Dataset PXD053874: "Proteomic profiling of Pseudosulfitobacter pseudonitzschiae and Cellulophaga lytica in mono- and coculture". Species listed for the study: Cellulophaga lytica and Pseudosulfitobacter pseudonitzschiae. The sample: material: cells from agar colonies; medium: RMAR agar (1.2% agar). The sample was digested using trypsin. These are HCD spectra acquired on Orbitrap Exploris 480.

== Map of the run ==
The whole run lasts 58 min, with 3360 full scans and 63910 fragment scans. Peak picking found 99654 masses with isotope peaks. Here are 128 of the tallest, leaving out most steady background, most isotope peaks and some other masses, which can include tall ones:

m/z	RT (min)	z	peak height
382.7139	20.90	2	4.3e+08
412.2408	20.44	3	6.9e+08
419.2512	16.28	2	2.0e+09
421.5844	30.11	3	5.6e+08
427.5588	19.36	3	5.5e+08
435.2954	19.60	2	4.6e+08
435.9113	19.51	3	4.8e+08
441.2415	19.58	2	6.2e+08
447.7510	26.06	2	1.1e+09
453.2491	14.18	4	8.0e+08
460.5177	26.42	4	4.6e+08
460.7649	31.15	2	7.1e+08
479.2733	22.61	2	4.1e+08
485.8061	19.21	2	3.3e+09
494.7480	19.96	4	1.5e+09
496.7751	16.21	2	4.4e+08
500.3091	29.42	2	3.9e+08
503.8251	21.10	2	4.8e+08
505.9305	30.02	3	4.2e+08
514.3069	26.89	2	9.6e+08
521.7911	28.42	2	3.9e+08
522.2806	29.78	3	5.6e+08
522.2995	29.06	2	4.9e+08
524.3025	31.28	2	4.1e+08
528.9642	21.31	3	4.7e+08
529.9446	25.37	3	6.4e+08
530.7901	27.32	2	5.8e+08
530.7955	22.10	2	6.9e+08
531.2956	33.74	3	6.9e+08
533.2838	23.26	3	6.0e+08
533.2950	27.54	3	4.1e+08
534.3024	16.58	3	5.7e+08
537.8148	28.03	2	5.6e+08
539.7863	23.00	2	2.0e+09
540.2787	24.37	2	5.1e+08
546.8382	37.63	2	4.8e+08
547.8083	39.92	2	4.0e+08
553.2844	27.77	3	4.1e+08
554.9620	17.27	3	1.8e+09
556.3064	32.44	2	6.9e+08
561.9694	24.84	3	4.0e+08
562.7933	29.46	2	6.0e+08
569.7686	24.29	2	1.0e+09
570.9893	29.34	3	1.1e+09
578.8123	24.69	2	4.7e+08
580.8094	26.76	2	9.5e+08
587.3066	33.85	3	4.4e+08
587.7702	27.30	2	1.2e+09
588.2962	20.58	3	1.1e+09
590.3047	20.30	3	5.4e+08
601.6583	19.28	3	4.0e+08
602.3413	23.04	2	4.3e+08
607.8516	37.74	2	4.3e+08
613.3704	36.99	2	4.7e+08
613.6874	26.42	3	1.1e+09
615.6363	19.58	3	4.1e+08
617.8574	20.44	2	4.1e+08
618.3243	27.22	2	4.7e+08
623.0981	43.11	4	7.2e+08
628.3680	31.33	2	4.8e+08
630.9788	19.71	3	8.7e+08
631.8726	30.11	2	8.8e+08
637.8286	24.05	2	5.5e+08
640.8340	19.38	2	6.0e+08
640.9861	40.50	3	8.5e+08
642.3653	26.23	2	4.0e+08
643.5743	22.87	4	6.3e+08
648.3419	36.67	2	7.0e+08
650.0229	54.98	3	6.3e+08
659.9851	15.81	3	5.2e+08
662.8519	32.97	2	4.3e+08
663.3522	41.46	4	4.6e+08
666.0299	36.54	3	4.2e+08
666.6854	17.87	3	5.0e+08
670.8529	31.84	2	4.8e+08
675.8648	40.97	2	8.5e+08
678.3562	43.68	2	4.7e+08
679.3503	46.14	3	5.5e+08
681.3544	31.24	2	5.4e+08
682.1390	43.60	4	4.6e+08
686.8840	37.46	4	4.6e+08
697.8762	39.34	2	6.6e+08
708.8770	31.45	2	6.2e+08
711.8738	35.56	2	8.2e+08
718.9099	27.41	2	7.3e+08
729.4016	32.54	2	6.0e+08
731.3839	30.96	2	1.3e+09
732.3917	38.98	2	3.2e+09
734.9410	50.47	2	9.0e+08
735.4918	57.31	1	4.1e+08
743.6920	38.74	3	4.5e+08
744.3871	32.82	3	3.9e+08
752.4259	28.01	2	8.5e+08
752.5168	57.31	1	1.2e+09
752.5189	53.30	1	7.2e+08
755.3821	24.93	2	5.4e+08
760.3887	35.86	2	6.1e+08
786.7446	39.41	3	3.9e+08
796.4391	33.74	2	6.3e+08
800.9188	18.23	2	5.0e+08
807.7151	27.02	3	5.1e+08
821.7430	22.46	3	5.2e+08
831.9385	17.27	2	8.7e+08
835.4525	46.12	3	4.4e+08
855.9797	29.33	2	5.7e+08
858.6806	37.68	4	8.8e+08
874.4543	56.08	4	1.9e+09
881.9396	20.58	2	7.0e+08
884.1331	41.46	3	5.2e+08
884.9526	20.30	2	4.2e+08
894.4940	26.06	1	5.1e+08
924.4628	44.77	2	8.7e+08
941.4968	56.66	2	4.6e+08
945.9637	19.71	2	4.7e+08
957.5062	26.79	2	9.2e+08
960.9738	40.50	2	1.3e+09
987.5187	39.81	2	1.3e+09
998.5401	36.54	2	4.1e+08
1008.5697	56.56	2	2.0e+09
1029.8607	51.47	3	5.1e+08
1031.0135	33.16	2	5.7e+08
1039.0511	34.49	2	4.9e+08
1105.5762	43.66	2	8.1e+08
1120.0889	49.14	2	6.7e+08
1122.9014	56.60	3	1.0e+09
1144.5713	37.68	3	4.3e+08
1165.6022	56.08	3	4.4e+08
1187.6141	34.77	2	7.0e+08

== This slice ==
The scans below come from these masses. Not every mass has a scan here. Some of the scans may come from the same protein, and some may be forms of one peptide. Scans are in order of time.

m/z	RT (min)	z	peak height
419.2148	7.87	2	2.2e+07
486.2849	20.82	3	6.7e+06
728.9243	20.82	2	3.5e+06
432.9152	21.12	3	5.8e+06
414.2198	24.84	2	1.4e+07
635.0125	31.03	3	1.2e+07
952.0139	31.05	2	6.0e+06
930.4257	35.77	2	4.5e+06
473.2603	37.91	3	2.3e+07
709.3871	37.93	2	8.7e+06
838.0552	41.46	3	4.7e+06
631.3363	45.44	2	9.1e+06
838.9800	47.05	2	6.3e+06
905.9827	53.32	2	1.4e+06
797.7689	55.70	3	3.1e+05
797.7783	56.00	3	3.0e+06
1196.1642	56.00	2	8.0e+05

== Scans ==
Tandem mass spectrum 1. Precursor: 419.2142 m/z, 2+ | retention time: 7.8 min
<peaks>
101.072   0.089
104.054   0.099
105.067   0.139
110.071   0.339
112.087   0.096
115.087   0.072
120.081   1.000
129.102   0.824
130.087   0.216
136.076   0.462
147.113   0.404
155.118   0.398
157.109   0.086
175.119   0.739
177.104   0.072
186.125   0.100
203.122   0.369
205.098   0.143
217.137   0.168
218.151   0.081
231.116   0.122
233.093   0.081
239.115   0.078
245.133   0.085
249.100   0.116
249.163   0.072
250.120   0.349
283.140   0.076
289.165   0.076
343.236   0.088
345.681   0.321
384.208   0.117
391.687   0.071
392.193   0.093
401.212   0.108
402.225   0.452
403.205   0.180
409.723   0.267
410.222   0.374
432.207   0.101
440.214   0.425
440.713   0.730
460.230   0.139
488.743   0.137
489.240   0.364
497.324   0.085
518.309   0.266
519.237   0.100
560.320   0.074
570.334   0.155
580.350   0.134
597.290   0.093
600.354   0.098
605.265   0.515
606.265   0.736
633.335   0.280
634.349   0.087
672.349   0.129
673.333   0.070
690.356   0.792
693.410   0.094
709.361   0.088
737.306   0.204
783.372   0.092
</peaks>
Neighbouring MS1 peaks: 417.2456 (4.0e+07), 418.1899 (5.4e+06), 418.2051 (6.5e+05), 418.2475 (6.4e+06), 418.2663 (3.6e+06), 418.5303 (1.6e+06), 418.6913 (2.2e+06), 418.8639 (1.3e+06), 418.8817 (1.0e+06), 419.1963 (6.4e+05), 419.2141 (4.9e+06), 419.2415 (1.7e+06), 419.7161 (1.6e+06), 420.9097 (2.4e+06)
Sequence: FGDTNKR
Est. probability: 99%
Protein: Deoxyguanosinetriphosphate triphosphohydrolase (Celly_1651, F0RAR9)
What each peak is:
- 175.119: y1 +R
- 518.309: y4 +TNK
- 633.335: y5 +D
- 690.356: y6 +G
- 345.681: y6^2+
- 205.098: b2 +FG
- 157.109: y1-H2O
- 672.349: y6-H2O
- 673.333: y6-NH3
- 177.104: a2
- 112.087: R-NH3 immonium
- 120.081: F immonium

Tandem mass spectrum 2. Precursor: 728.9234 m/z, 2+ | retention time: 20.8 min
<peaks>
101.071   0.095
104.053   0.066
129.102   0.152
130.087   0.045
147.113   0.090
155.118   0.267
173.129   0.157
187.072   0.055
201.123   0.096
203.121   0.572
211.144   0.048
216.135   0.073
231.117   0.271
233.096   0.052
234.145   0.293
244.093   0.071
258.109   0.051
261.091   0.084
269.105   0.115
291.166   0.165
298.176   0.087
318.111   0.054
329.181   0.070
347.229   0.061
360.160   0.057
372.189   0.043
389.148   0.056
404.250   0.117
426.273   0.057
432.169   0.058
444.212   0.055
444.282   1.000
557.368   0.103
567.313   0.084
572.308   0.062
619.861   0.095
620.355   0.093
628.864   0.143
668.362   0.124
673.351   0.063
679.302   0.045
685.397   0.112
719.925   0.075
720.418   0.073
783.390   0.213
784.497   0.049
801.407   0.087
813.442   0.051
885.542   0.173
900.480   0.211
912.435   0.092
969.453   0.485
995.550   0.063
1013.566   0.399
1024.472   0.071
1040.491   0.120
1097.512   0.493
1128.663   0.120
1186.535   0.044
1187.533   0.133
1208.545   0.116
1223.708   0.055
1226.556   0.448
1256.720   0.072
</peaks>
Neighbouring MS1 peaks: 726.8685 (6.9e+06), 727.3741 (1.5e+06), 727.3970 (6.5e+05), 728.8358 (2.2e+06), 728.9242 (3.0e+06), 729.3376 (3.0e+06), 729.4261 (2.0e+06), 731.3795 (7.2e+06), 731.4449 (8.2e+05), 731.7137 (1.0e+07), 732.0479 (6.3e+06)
Sequence: SLQDKTQVIPLSK
Est. probability: 99%
Protein: Deoxyguanosinetriphosphate triphosphohydrolase (Celly_1651, F0RAR9)
What each peak is:
- 147.113: y1 +K
- 234.145: y2 +S
- 347.229: y3 +L
- 444.282: y4 +P
- 557.368: y5 +I
- 784.497: y7 +QV
- 885.542: y8 +T
- 1128.663: y10 +DK
- 1256.720: y11 +Q
- 628.864: y11^2+
- 685.397: y12^2+ +L
- 201.123: b2 +SL
- 329.181: b3 +Q
- 444.212: b4 +D
- 572.308: b5 +K
- 673.351: b6 +T
- 801.407: b7 +Q
- 900.480: b8 +V
- 1013.566: b9 +I
- 1223.708: b11 +PL
- 129.102: y1-H2O
- 130.087: y1-NH3
- 216.135: y2-H2O
- 426.273: y4-H2O
- 619.861: y11-H2O^2+
- 620.355: y11-NH3^2+
- 783.390: b7-H2O
- 995.550: b9-H2O
- 173.129: a2
- 719.925: prec-H2O^2+
- 720.418: prec-NH3^2+
- 211.144: internal IP
- 244.093: internal QD
- 298.176: internal PLS
- 372.189: internal QDK
- 101.071: Q immonium
Looks chimeric with: VMEGAGEDTYLGSK [z=2] - b2 231.117, y3 291.166, b3 360.160, y4 404.250, y5 567.313, y6 668.362, y8 912.435, y9 969.453, y10 1040.491, y11 1097.512, y12 1226.556

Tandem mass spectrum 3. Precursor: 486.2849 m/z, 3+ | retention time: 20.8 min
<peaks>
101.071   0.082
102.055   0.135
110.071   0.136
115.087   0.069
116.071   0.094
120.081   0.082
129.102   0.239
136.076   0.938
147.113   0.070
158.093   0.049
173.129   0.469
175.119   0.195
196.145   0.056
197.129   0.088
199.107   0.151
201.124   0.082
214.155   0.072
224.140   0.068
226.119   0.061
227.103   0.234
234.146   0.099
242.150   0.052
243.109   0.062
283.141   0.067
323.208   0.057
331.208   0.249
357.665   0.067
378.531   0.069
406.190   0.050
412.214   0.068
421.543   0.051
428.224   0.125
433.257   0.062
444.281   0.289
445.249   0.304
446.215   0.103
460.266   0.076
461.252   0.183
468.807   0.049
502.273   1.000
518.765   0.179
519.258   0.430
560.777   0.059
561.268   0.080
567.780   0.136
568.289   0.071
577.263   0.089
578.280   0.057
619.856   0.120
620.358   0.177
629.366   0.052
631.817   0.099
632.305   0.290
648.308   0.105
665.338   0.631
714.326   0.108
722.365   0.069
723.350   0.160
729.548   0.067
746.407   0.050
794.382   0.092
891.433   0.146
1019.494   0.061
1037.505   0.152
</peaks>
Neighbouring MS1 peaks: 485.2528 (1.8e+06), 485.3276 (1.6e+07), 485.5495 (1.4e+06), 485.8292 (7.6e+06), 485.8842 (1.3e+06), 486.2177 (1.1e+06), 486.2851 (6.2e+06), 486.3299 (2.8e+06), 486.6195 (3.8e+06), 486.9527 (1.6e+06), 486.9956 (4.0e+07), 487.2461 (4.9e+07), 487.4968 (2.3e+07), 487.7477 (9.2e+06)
The same neutral mass as scan 2, at another charge and at about the same time. Recurring here: that scan's b2, y1, y2 and y4.
Sequence: SLQDKTQVIPLSK
Est. probability: 90%
Protein: Deoxyguanosinetriphosphate triphosphohydrolase (Celly_1651, F0RAR9)
What each peak is:
- 147.113: y1 +K
- 234.146: y2 +S
- 444.281: y4 +PL
- 201.124: b2 +SL
- 129.102: y1-H2O
- 619.856: y11-H2O^2+
- 620.358: y11-NH3^2+
- 173.129: a2
- 101.071: Q immonium
Looks chimeric with: QLVHFDKADPEYGNGVR [z=4] - y1 175.119, b2 242.150, y3 331.208, y4 445.249, y5 502.273, y6 665.338, y7 794.382, y8 891.433

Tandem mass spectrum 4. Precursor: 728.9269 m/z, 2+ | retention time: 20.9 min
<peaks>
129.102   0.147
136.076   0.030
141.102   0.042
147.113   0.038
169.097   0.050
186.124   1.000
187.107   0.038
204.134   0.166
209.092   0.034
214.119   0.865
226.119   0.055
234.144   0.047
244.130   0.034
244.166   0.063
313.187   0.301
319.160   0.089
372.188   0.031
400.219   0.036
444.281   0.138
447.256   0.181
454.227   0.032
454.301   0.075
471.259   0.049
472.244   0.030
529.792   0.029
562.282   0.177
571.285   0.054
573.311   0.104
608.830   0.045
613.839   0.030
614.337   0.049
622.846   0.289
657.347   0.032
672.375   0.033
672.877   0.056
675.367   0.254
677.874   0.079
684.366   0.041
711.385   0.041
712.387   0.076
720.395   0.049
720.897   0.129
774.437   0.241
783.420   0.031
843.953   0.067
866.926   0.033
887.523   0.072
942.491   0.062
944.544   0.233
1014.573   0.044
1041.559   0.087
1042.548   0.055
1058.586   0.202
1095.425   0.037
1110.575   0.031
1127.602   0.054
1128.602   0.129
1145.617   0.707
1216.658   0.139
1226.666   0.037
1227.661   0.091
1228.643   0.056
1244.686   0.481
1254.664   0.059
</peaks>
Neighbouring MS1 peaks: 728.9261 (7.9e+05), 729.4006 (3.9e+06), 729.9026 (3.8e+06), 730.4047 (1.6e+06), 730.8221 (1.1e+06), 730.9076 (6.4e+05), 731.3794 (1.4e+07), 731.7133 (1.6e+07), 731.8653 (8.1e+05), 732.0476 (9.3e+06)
The same neutral mass as scan 3, at another charge and at about the same time. Shared peaks include scan 3's y1, y2 and y4.
Sequence: SLQDKTQVIPLSK
Est. probability: 55%
Protein: Deoxyguanosinetriphosphate triphosphohydrolase (Celly_1651, F0RAR9), if the peptide is right
What each peak is:
- 147.113: y1 +K
- 234.144: y2 +S
- 444.281: y4 +PL
- 129.102: y1-H2O
- 720.395: prec-NH3^2+

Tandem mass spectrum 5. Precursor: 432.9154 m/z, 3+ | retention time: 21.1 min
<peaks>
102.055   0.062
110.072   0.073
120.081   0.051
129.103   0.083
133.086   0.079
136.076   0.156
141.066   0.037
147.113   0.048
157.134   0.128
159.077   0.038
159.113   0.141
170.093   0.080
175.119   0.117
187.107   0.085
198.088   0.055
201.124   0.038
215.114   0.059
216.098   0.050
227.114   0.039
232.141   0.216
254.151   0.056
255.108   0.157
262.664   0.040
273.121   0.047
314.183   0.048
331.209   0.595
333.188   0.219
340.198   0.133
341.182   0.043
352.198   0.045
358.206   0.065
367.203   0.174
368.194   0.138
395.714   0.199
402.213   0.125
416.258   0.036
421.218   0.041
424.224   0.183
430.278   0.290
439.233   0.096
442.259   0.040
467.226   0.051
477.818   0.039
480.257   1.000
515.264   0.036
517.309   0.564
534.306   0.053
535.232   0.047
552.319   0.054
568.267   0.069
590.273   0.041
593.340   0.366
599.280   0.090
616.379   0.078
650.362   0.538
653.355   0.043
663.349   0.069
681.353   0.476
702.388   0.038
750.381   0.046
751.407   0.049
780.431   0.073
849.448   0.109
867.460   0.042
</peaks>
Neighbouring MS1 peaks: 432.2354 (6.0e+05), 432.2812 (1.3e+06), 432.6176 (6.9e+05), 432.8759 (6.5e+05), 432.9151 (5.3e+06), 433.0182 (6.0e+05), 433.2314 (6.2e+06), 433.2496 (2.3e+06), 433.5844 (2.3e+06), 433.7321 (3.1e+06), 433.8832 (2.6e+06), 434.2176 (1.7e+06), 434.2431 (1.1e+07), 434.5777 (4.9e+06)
Sequence: LTHSLEVSVVGR
Est. probability: 99%
Protein: Deoxyguanosinetriphosphate triphosphohydrolase (Celly_1651, F0RAR9)
What each peak is:
- 175.119: y1 +R
- 232.141: y2 +G
- 331.209: y3 +V
- 430.278: y4 +V
- 517.309: y5 +S
- 616.379: y6 +V
- 352.198: b3 +LTH
- 439.233: b4 +S
- 552.319: b5 +L
- 681.353: b6 +E
- 341.182: b6^2+
- 780.431: b7 +V
- 867.460: b8 +S
- 215.114: y2-NH3
- 314.183: y3-NH3
- 421.218: b4-H2O
- 534.306: b5-H2O
- 663.349: b6-H2O
- 849.448: b8-H2O
- 467.226: internal HSLE
- 102.055: E immonium
- 110.072: H immonium
Looks chimeric with: GGTGLFTGR [z=2] - b3 216.098, b4 273.121, y3 333.188, y4 480.257, y5 593.340, y6 650.362, y7 751.407

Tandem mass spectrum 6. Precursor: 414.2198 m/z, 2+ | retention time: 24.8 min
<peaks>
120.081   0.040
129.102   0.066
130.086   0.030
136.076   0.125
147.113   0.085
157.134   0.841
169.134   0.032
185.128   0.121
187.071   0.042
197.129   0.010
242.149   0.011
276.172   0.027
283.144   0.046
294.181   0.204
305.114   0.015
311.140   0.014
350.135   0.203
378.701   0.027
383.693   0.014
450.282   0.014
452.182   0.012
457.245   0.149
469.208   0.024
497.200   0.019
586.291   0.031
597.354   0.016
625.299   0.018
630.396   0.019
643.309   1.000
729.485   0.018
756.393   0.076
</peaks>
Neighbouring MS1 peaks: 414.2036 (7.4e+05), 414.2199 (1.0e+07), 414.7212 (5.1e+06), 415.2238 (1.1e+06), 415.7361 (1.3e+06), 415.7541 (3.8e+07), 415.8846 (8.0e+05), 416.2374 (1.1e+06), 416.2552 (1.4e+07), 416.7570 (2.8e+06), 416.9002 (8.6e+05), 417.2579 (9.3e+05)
Sequence: AIGEYFK
Est. probability: 99%
Protein: Deoxyguanosinetriphosphate triphosphohydrolase (Celly_1651, F0RAR9)
What each peak is:
- 147.113: y1 +K
- 294.181: y2 +F
- 457.245: y3 +Y
- 586.291: y4 +E
- 643.309: y5 +G
- 756.393: y6 +I
- 378.701: y6^2+
- 185.128: b2 +AI
- 242.149: b3 +G
- 129.102: y1-H2O
- 130.086: y1-NH3
- 276.172: y2-H2O
- 625.299: y5-H2O
- 157.134: a2
- 187.071: internal GE
- 283.144: internal YF-CO
- 311.140: internal YF
- 350.135: internal GEY
- 497.200: internal GEYF
- 120.081: F immonium
- 136.076: Y immonium

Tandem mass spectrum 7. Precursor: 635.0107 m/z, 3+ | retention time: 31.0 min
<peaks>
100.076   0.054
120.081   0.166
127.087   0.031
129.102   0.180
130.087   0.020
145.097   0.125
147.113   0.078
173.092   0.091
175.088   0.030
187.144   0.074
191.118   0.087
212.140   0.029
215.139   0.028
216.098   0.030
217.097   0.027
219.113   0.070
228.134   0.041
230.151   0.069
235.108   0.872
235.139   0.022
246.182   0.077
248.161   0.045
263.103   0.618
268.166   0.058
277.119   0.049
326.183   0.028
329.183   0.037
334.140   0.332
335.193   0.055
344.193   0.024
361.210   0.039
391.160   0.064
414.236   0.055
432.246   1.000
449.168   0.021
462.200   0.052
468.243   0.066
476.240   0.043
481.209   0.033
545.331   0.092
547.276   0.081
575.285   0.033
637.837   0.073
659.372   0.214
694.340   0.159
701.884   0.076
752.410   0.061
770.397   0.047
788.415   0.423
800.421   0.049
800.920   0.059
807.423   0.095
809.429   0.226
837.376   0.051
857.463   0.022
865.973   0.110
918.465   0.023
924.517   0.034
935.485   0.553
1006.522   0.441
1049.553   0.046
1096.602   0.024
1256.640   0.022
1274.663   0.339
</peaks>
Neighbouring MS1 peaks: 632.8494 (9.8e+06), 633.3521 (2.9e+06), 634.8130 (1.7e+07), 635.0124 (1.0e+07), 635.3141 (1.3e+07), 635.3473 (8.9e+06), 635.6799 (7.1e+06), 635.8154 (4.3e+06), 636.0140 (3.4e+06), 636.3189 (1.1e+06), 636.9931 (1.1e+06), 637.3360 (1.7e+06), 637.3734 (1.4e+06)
Sequence: ATINTKPQLEIFADDVK
Est. probability: 99%
Protein: FeS assembly protein SufD (Celly_1515, F0R9K7)
What each peak is:
- 147.113: y1 +K
- 246.182: y2 +V
- 361.210: y3 +D
- 476.240: y4 +D
- 547.276: y5 +A
- 694.340: y6 +F
- 807.423: y7 +I
- 1049.553: y9 +LE
- 1274.663: y11 +PQ
- 637.837: y11^2+
- 701.884: y12^2+ +K
- 752.410: y13^2+ +T
- 809.429: y14^2+ +N
- 865.973: y15^2+ +I
- 173.092: b2 +AT
- 1096.602: b10
- 129.102: y1-H2O
- 130.087: y1-NH3
- 918.465: y8-H2O
- 1256.640: y11-H2O
- 800.421: y14-H2O^2+
- 800.920: y14-NH3^2+
- 857.463: y15-NH3^2+
- 268.166: b3-H2O
- 145.097: a2
- 326.183: internal NTK-H2O
- 329.183: internal TIN
- 344.193: internal NTK
- 449.168: internal FADD
- 468.243: internal PQLE
- 120.081: F immonium
Looks chimeric with: DFAFENIPSTK [z=2] - y2 248.161, b2 263.103, b3 334.140, y3 335.193, y4 432.246, b4 481.209, y5 545.331, y6 659.372, y7 788.415, b7 837.376, y8 935.485, y9 1006.522

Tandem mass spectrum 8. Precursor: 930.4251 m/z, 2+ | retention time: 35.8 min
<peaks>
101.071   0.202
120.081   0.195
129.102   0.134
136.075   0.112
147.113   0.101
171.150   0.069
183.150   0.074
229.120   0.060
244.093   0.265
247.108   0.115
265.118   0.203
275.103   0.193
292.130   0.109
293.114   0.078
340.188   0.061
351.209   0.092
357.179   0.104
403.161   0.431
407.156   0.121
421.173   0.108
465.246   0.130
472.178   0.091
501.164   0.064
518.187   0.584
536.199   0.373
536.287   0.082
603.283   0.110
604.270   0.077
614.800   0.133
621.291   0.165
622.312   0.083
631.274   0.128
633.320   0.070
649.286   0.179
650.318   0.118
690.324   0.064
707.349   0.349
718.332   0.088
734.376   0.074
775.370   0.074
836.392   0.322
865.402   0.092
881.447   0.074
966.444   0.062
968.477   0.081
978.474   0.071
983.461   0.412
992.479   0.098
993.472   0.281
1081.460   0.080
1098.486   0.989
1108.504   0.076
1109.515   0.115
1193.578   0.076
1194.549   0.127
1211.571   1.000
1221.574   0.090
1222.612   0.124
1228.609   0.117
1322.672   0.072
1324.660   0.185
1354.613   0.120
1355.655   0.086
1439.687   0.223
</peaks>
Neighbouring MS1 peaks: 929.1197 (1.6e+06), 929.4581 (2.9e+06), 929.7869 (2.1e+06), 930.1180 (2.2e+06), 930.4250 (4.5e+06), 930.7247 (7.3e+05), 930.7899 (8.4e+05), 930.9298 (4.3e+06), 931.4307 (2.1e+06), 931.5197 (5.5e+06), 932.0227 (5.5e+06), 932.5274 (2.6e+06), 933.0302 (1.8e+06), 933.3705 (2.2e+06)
Sequence: EYQDIIDFEGNANGFK
Est. probability: 99%
Protein: Deoxyguanosinetriphosphate triphosphohydrolase (Celly_1651, F0RAR9)
What each peak is:
- 147.113: y1 +K
- 351.209: y3 +GF
- 465.246: y4 +N
- 536.287: y5 +A
- 707.349: y7 +GN
- 836.392: y8 +E
- 983.461: y9 +F
- 1098.486: y10 +D
- 1211.571: y11 +I
- 1324.660: y12 +I
- 1439.687: y13 +D
- 293.114: b2 +EY
- 421.173: b3 +Q
- 536.199: b4 +D
- 649.286: b5 +I
- 129.102: y1-H2O
- 690.324: y7-NH3
- 966.444: y9-NH3
- 1081.460: y10-NH3
- 1194.549: y11-NH3
- 775.370: y14-H2O^2+
- 275.103: b2-H2O
- 403.161: b3-H2O
- 518.187: b4-H2O
- 631.274: b5-H2O
- 265.118: a2
- 621.291: a5
- 229.120: internal DI
- 244.093: internal QD
- 292.130: internal YQ
- 357.179: internal QDI
- 407.156: internal YQD
- 101.071: Q immonium
- 120.081: F immonium
- 136.075: Y immonium

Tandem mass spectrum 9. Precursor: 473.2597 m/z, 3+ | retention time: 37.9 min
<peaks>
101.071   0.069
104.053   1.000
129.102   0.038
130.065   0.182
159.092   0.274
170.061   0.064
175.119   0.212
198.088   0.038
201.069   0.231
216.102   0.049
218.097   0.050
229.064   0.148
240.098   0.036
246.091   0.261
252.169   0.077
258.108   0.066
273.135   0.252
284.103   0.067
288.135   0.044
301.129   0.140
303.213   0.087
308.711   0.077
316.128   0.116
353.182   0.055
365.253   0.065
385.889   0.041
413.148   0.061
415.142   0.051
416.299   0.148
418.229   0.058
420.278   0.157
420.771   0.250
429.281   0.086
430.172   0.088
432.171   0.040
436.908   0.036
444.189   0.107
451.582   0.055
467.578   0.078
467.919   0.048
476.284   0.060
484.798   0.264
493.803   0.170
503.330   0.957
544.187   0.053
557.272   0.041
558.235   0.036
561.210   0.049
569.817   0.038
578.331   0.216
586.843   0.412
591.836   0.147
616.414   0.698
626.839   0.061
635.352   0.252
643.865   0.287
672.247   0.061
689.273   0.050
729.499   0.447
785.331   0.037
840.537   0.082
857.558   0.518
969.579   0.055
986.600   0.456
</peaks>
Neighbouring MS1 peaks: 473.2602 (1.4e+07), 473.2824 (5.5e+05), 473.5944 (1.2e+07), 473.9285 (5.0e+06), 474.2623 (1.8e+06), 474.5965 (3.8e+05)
Sequence: MNWEQLLSLKR
Est. probability: 99%
Protein: Deoxyguanosinetriphosphate triphosphohydrolase (Celly_1651, F0RAR9)
What each peak is:
- 175.119: y1 +R
- 303.213: y2 +K
- 416.299: y3 +L
- 503.330: y4 +S
- 252.169: y4^2+
- 616.414: y5 +L
- 308.711: y5^2+
- 729.499: y6 +L
- 365.253: y6^2+
- 857.558: y7 +Q
- 429.281: y7^2+
- 986.600: y8 +E
- 493.803: y8^2+
- 586.843: y9^2+ +W
- 643.865: y10^2+ +N
- 246.091: b2 +MN
- 432.171: b3 +W
- 561.210: b4 +E
- 689.273: b5 +Q
- 840.537: y7-NH3
- 420.278: y7-H2O^2+
- 420.771: y7-NH3^2+
- 969.579: y8-NH3
- 484.798: y8-H2O^2+
- 578.331: y9-NH3^2+
- 635.352: y10-NH3^2+
- 229.064: b2-NH3
- 415.142: b3-NH3
- 544.187: b4-NH3
- 672.247: b5-NH3
- 785.331: b6-NH3
- 218.097: a2
- 240.098: internal EQ-H2O
- 258.108: internal EQ
- 273.135: internal NW-CO
- 288.135: internal WE-CO
- 301.129: internal NW
- 316.128: internal WE
- 430.172: internal NWE
- 444.189: internal WEQ
- 557.272: internal WEQL
- 558.235: internal NWEQ
- 101.071: Q immonium
- 104.053: M immonium
- 159.092: W immonium

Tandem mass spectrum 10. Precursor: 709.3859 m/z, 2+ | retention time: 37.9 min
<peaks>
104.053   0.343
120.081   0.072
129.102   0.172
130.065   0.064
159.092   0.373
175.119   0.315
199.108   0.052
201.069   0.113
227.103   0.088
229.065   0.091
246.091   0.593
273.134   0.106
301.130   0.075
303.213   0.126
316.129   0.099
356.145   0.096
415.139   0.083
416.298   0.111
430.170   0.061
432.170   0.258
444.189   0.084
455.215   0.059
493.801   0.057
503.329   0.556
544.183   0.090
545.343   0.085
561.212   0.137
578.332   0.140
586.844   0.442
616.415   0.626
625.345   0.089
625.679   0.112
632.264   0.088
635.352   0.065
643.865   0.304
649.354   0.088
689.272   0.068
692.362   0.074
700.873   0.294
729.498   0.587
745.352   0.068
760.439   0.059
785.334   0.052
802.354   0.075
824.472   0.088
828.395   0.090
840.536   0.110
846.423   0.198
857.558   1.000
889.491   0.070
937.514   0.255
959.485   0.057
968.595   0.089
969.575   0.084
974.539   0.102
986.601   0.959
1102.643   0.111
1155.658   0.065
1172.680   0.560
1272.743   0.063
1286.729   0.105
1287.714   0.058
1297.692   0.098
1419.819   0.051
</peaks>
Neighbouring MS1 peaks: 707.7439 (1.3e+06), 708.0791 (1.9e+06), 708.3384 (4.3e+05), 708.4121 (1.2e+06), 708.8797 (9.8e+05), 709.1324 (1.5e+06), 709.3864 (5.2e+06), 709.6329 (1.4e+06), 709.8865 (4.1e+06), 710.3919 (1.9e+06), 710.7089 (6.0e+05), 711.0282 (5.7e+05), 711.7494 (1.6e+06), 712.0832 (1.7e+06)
Same neutral mass as scan 9, at another charge and at about the same time. Recurring here: scan 9's y4, y5, y6, y7, y8, y8^2+, y9^2+ and y10^2+.
Sequence: MNWEQLLSLKR
Est. probability: 99%
Protein: Deoxyguanosinetriphosphate triphosphohydrolase (Celly_1651, F0RAR9)
What each peak is:
- 175.119: y1 +R
- 303.213: y2 +K
- 416.298: y3 +L
- 503.329: y4 +S
- 616.415: y5 +L
- 729.498: y6 +L
- 857.558: y7 +Q
- 986.601: y8 +E
- 493.801: y8^2+
- 1172.680: y9 +W
- 586.844: y9^2+
- 1286.729: y10 +N
- 643.865: y10^2+
- 246.091: b2 +MN
- 432.170: b3 +W
- 561.212: b4 +E
- 689.272: b5 +Q
- 802.354: b6 +L
- 840.536: y7-NH3
- 968.595: y8-H2O
- 969.575: y8-NH3
- 1155.658: y9-NH3
- 578.332: y9-NH3^2+
- 635.352: y10-NH3^2+
- 229.065: b2-NH3
- 544.183: b4-NH3
- 785.334: b6-NH3
- 700.873: prec-NH3^2+
- 273.134: internal NW-CO
- 301.130: internal NW
- 316.129: internal WE
- 430.170: internal NWE
- 444.189: internal WEQ
- 104.053: M immonium
- 159.092: W immonium

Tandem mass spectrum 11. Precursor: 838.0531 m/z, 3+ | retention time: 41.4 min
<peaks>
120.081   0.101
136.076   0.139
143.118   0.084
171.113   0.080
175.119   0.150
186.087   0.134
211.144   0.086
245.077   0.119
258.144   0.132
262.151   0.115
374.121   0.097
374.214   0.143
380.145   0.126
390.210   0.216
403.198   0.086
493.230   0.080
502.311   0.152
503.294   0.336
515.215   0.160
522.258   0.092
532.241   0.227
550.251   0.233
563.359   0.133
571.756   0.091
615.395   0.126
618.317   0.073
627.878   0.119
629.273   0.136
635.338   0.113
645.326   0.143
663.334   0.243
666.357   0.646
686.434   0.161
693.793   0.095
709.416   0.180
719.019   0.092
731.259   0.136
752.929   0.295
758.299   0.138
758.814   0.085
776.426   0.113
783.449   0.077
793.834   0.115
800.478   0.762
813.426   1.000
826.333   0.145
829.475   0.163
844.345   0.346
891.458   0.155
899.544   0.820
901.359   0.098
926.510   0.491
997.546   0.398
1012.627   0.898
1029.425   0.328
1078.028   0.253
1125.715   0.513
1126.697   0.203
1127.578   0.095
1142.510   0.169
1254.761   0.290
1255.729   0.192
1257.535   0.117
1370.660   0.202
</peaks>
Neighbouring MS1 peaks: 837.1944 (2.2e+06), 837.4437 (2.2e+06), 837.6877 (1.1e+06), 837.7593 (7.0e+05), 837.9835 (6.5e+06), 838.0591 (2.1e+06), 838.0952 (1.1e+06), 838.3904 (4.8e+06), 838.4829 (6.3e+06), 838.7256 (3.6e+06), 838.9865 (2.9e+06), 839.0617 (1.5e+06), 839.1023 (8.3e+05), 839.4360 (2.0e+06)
Sequence: C[+71.0371]SHGC[+71.0371]TIGQLDEEALFYLQSR
Est. probability: 90%
Protein: FeS assembly protein SufD (Celly_1515, F0R9K7)
What each peak is:
- 175.119: y1 +R
- 262.151: y2 +S
- 390.210: y3 +Q
- 503.294: y4 +L
- 666.357: y5 +Y
- 813.426: y6 +F
- 926.510: y7 +L
- 997.546: y8 +A
- 1370.660: y11 +DEE
- 891.458: y15^2+
- 731.259: b6
- 844.345: b7 +I
- 901.359: b8 +G
- 1029.425: b9 +Q
- 515.215: b9^2+
- 1142.510: b10 +L
- 571.756: b10^2+
- 1257.535: b11 +D
- 629.273: b11^2+
- 693.793: b12^2+ +E
- 793.834: b14^2+ +EA
- 826.333: b7-H2O
- 143.118: internal IG-CO
- 171.113: internal IG
- 186.087: internal GQ
- 245.077: internal DE
- 374.121: internal DEE
- 120.081: F immonium
- 136.076: Y immonium

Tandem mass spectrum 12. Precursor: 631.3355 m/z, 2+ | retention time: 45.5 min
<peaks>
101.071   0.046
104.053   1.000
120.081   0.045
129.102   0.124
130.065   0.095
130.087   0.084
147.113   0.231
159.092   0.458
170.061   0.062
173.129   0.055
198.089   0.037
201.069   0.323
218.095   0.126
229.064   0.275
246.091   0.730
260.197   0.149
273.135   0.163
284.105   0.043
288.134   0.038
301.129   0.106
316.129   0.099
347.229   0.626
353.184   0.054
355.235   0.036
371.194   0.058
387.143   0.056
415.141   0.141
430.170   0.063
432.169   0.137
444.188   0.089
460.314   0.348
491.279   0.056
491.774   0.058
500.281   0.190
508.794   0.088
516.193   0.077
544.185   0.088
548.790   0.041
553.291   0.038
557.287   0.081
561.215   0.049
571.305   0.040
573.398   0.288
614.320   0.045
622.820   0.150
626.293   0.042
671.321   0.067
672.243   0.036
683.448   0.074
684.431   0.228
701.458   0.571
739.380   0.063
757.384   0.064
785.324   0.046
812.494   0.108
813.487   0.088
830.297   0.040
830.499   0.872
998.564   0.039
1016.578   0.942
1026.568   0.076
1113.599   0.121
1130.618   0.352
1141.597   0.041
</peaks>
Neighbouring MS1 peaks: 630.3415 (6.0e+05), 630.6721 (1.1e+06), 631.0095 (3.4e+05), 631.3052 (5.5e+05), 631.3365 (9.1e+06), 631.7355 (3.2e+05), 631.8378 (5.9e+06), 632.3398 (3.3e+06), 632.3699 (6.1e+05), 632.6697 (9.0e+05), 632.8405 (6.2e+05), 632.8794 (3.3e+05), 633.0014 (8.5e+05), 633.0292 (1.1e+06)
Compared with scan 10, the neutral mass is about 156.10 Da lighter. Shared peaks include scan 10's b2, b3 and b4. Moved by the same mass: scan 10's y2 to 147.113 (y1 here), y3 to 260.197 (y2 here), y4 to 347.229 (y3 here), y5 to 460.314 (y4 here), y6 to 573.398 (y5 here).
Sequence: MNWEQLLSLK
Est. probability: 99%
Protein: Deoxyguanosinetriphosphate triphosphohydrolase (Celly_1651, F0RAR9)
What each peak is:
- 147.113: y1 +K
- 260.197: y2 +L
- 347.229: y3 +S
- 460.314: y4 +L
- 573.398: y5 +L
- 701.458: y6 +Q
- 830.499: y7 +E
- 1016.578: y8 +W
- 508.794: y8^2+
- 1130.618: y9 +N
- 246.091: b2 +MN
- 432.169: b3 +W
- 561.215: b4 +E
- 129.102: y1-H2O
- 130.087: y1-NH3
- 683.448: y6-H2O
- 684.431: y6-NH3
- 812.494: y7-H2O
- 998.564: y8-H2O
- 500.281: y8-NH3^2+
- 1113.599: y9-NH3
- 229.064: b2-NH3
- 415.141: b3-NH3
- 544.185: b4-NH3
- 672.243: b5-NH3
- 785.324: b6-NH3
- 218.095: a2
- 622.820: prec-NH3^2+
- 273.135: internal NW-CO
- 288.134: internal WE-CO
- 301.129: internal NW
- 316.129: internal WE
- 353.184: internal EQL-H2O
- 355.235: internal QLL
- 371.194: internal EQL
- 430.170: internal NWE
- 444.188: internal WEQ
- 101.071: Q immonium
- 104.053: M immonium
- 159.092: W immonium

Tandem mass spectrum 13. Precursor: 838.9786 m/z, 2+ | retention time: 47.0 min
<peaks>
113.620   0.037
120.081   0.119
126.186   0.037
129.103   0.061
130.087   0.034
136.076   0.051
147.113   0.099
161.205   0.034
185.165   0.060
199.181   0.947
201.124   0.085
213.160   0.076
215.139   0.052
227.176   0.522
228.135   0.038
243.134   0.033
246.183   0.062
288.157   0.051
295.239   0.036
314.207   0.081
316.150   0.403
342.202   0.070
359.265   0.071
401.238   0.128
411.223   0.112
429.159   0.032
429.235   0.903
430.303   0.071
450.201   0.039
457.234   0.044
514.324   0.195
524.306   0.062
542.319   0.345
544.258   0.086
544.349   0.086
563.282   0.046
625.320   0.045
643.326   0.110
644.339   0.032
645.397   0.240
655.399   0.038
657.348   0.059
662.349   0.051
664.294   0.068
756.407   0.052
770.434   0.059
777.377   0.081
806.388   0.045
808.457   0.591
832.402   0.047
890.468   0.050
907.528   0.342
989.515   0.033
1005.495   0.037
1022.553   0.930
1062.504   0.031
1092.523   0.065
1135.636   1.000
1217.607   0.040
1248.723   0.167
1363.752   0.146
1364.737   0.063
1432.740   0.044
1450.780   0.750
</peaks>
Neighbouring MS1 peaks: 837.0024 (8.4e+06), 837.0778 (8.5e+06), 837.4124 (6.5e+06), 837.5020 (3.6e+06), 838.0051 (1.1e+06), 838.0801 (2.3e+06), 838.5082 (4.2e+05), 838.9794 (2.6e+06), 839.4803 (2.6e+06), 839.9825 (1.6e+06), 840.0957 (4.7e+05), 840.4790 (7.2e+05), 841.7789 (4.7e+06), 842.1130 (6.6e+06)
Sequence: IISDILDVYTNALVK
Est. probability: 99%
Protein: Deoxyguanosinetriphosphate triphosphohydrolase (Celly_1651, F0RAR9)
What each peak is:
- 147.113: y1 +K
- 246.183: y2 +V
- 359.265: y3 +L
- 430.303: y4 +A
- 544.349: y5 +N
- 645.397: y6 +T
- 808.457: y7 +Y
- 907.528: y8 +V
- 1022.553: y9 +D
- 1135.636: y10 +L
- 1248.723: y11 +I
- 1363.752: y12 +D
- 1450.780: y13 +S
- 227.176: b2 +II
- 314.207: b3 +S
- 429.235: b4 +D
- 542.319: b5 +I
- 655.399: b6 +L
- 770.434: b7 +D
- 129.103: y1-H2O
- 130.087: y1-NH3
- 411.223: b4-H2O
- 524.306: b5-H2O
- 199.181: a2
- 401.238: a4
- 514.324: a5
- 185.165: internal LV-CO
- 201.124: internal IS
- 213.160: internal LV
- 316.150: internal ISD
- 342.202: internal DIL
- 450.201: internal YTNA
- 457.234: internal DILD
- 136.076: Y immonium

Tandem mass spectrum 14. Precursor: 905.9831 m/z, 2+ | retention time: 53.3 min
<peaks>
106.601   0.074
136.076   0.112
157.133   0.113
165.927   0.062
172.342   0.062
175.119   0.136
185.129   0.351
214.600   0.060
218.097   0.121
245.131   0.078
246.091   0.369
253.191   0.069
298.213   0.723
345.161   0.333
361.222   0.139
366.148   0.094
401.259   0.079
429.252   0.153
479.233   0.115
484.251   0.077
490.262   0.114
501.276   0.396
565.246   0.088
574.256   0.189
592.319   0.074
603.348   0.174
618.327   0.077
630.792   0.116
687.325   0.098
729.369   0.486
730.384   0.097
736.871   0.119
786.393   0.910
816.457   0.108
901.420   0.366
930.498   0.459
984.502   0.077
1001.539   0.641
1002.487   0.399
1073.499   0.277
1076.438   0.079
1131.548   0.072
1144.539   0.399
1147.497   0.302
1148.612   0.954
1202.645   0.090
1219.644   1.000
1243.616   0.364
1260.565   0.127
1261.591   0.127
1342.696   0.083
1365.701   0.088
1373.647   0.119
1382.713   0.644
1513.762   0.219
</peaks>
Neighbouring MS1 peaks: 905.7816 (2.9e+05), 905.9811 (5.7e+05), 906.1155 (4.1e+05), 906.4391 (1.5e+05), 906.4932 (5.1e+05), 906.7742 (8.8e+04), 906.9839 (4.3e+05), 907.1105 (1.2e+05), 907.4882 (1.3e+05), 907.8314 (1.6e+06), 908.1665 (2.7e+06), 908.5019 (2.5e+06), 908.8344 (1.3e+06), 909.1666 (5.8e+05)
Sequence: ALLMYAFANNVLESVR
Est. probability: 99%
Protein: FeS assembly protein SufD (Celly_1515, F0R9K7)
What each peak is:
- 175.119: y1 +R
- 361.222: y3 +SV
- 490.262: y4 +E
- 603.348: y5 +L
- 816.457: y7 +NV
- 930.498: y8 +N
- 1001.539: y9 +A
- 501.276: y9^2+
- 1148.612: y10 +F
- 1219.644: y11 +A
- 1382.713: y12 +Y
- 1513.762: y13 +M
- 185.129: b2 +AL
- 298.213: b3 +L
- 429.252: b4 +M
- 592.319: b5 +Y
- 984.502: y9-NH3
- 1365.701: y12-NH3
- 157.133: a2
- 401.259: a4
- 245.131: internal LM
- 366.148: internal MYA
- 479.233: internal LMYA
- 136.076: Y immonium
Looks chimeric with: NMVTGAAQMDGAILVVAATDGPMPQTR [z=3] - b2 246.091, b3 345.161, y6 729.369, y7 786.393, y8 901.420, y11 1144.539, b12 1147.497, y12 1243.616, b13 1260.565

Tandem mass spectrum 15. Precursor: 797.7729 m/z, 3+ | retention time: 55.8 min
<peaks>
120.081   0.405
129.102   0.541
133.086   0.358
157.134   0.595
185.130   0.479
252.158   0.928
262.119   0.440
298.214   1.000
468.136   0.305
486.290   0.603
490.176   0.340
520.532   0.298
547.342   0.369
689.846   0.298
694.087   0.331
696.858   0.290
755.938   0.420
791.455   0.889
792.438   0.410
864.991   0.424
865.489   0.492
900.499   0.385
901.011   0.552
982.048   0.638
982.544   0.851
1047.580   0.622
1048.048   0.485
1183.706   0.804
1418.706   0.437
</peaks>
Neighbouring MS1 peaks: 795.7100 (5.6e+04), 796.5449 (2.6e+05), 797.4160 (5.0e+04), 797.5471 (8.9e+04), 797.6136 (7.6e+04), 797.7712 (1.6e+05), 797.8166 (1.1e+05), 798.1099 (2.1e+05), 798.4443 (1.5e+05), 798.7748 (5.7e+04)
Relative to scan 14, the neutral mass is about 580.35 Da heavier. Recurring here: that scan's b2 and b3. Moved by the same mass, divided by the ion's charge: that scan's y5 to 1183.706 (y10 here), y9^2+ to 791.455 (y14^2+ here).
Sequence: ALLMYAFANNVLESVRIPELK
Est. probability: 90%
Protein: FeS assembly protein SufD (Celly_1515, F0R9K7)
What each peak is:
- 486.290: y4
- 1183.706: y10
- 755.938: y13^2+ +NNV
- 791.455: y14^2+ +A
- 864.991: y15^2+ +F
- 900.499: y16^2+ +A
- 982.048: y17^2+ +Y
- 185.130: b2 +AL
- 298.214: b3 +L
- 129.102: y1-H2O
- 157.134: a2
- 120.081: F immonium
- 865.489: y15^2+ isotope
- 982.544: y17^2+ isotope

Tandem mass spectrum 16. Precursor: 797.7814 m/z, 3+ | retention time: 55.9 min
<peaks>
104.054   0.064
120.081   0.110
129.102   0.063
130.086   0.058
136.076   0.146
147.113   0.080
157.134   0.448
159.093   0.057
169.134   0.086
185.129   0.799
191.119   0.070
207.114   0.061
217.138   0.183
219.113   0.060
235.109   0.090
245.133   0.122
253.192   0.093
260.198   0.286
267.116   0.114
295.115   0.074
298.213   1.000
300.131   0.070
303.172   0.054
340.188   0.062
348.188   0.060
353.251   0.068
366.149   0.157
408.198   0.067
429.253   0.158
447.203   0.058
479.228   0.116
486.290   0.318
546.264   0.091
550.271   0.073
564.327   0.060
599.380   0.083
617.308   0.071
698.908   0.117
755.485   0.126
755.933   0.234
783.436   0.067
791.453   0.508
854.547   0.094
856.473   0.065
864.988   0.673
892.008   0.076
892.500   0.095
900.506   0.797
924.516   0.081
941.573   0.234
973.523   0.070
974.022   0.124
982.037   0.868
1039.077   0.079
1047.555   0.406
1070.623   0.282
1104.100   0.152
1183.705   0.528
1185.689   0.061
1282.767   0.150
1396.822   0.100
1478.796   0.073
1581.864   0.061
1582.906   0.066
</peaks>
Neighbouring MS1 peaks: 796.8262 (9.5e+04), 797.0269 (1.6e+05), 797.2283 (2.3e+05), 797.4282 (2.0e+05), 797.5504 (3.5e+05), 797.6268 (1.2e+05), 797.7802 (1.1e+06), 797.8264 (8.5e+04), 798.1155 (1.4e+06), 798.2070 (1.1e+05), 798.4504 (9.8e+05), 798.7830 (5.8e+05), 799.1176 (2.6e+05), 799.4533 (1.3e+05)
Same precursor as scan 15 and at about the same time. Recurring here: scan 15's b3, y4, y10, y13^2+, y14^2+, y15^2+, y16^2+ and y17^2+.
Sequence: ALLMYAFANNVLESVRIPELK
Est. probability: 90%
Protein: FeS assembly protein SufD (Celly_1515, F0R9K7)
What each peak is:
- 147.113: y1 +K
- 260.198: y2 +L
- 486.290: y4 +PE
- 599.380: y5 +I
- 755.485: y6 +R
- 854.547: y7 +V
- 941.573: y8 +S
- 1070.623: y9 +E
- 1183.705: y10 +L
- 1282.767: y11 +V
- 1396.822: y12 +N
- 698.908: y12^2+
- 755.933: y13^2+ +N
- 791.453: y14^2+ +A
- 864.988: y15^2+ +F
- 900.506: y16^2+ +A
- 982.037: y17^2+ +Y
- 1047.555: y18^2+ +M
- 1104.100: y19^2+ +L
- 185.129: b2 +AL
- 298.213: b3 +L
- 429.253: b4 +M
- 129.102: y1-H2O
- 130.086: y1-NH3
- 856.473: y15-NH3^2+
- 973.523: y17-NH3^2+
- 157.134: a2
- 191.119: internal AF-CO
- 207.114: internal YA-CO
- 217.138: internal LM-CO
- 219.113: internal AF
- 235.109: internal YA
- 245.133: internal LM
- 300.131: internal ANN
- 340.188: internal IPE
- 366.149: internal MYA
- 408.198: internal LMY
- 104.054: M immonium
- 120.081: F immonium
- 136.076: Y immonium
- 974.022: y17-NH3^2+ isotope

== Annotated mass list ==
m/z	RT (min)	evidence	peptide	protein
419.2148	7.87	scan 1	FGDTNKR	Deoxyguanosinetriphosphate triphosphohydrolase (F0RAR9)
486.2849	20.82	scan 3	SLQDKTQVIPLSK	Deoxyguanosinetriphosphate triphosphohydrolase (F0RAR9)
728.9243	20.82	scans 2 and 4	SLQDKTQVIPLSK	Deoxyguanosinetriphosphate triphosphohydrolase (F0RAR9)
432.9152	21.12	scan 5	LTHSLEVSVVGR	Deoxyguanosinetriphosphate triphosphohydrolase (F0RAR9)
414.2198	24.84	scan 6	AIGEYFK	Deoxyguanosinetriphosphate triphosphohydrolase (F0RAR9)
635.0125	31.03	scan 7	ATINTKPQLEIFADDVK	FeS assembly protein SufD (F0R9K7)
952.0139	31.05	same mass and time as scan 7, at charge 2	ATINTKPQLEIFADDVK	FeS assembly protein SufD (F0R9K7)
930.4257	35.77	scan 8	EYQDIIDFEGNANGFK	Deoxyguanosinetriphosphate triphosphohydrolase (F0RAR9)
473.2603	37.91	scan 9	MNWEQLLSLKR	Deoxyguanosinetriphosphate triphosphohydrolase (F0RAR9)
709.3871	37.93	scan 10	MNWEQLLSLKR	Deoxyguanosinetriphosphate triphosphohydrolase (F0RAR9)
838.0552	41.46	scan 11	C[+71.0371]SHGC[+71.0371]TIGQLDEEALFYLQSR	FeS assembly protein SufD (F0R9K7)
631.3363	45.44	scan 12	MNWEQLLSLK	Deoxyguanosinetriphosphate triphosphohydrolase (F0RAR9)
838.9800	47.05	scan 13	IISDILDVYTNALVK	Deoxyguanosinetriphosphate triphosphohydrolase (F0RAR9)
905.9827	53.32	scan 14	ALLMYAFANNVLESVR	FeS assembly protein SufD (F0R9K7)
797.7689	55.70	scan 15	ALLMYAFANNVLESVRIPELK	FeS assembly protein SufD (F0R9K7)
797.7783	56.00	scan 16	ALLMYAFANNVLESVRIPELK	FeS assembly protein SufD (F0R9K7)
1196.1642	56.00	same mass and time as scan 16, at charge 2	ALLMYAFANNVLESVRIPELK	FeS assembly protein SufD (F0R9K7)

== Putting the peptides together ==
- Scans 1, 2, 3, 5, 6, 8, 9, 10, 12 and 13: 8 peptides of Deoxyguanosinetriphosphate triphosphohydrolase (Celly_1651, F0RAR9). These scans cover residues 1-18, 45-57, 65-76, 129-135, 150-165 and 374-388 of its 447 residues. Scan 4 may belong here too.
- Scans 7, 11, 14, 15 and 16: 4 peptides of FeS assembly protein SufD (Celly_1515, F0R9K7). These scans cover residues 370-407 and 416-436 of its 455 residues.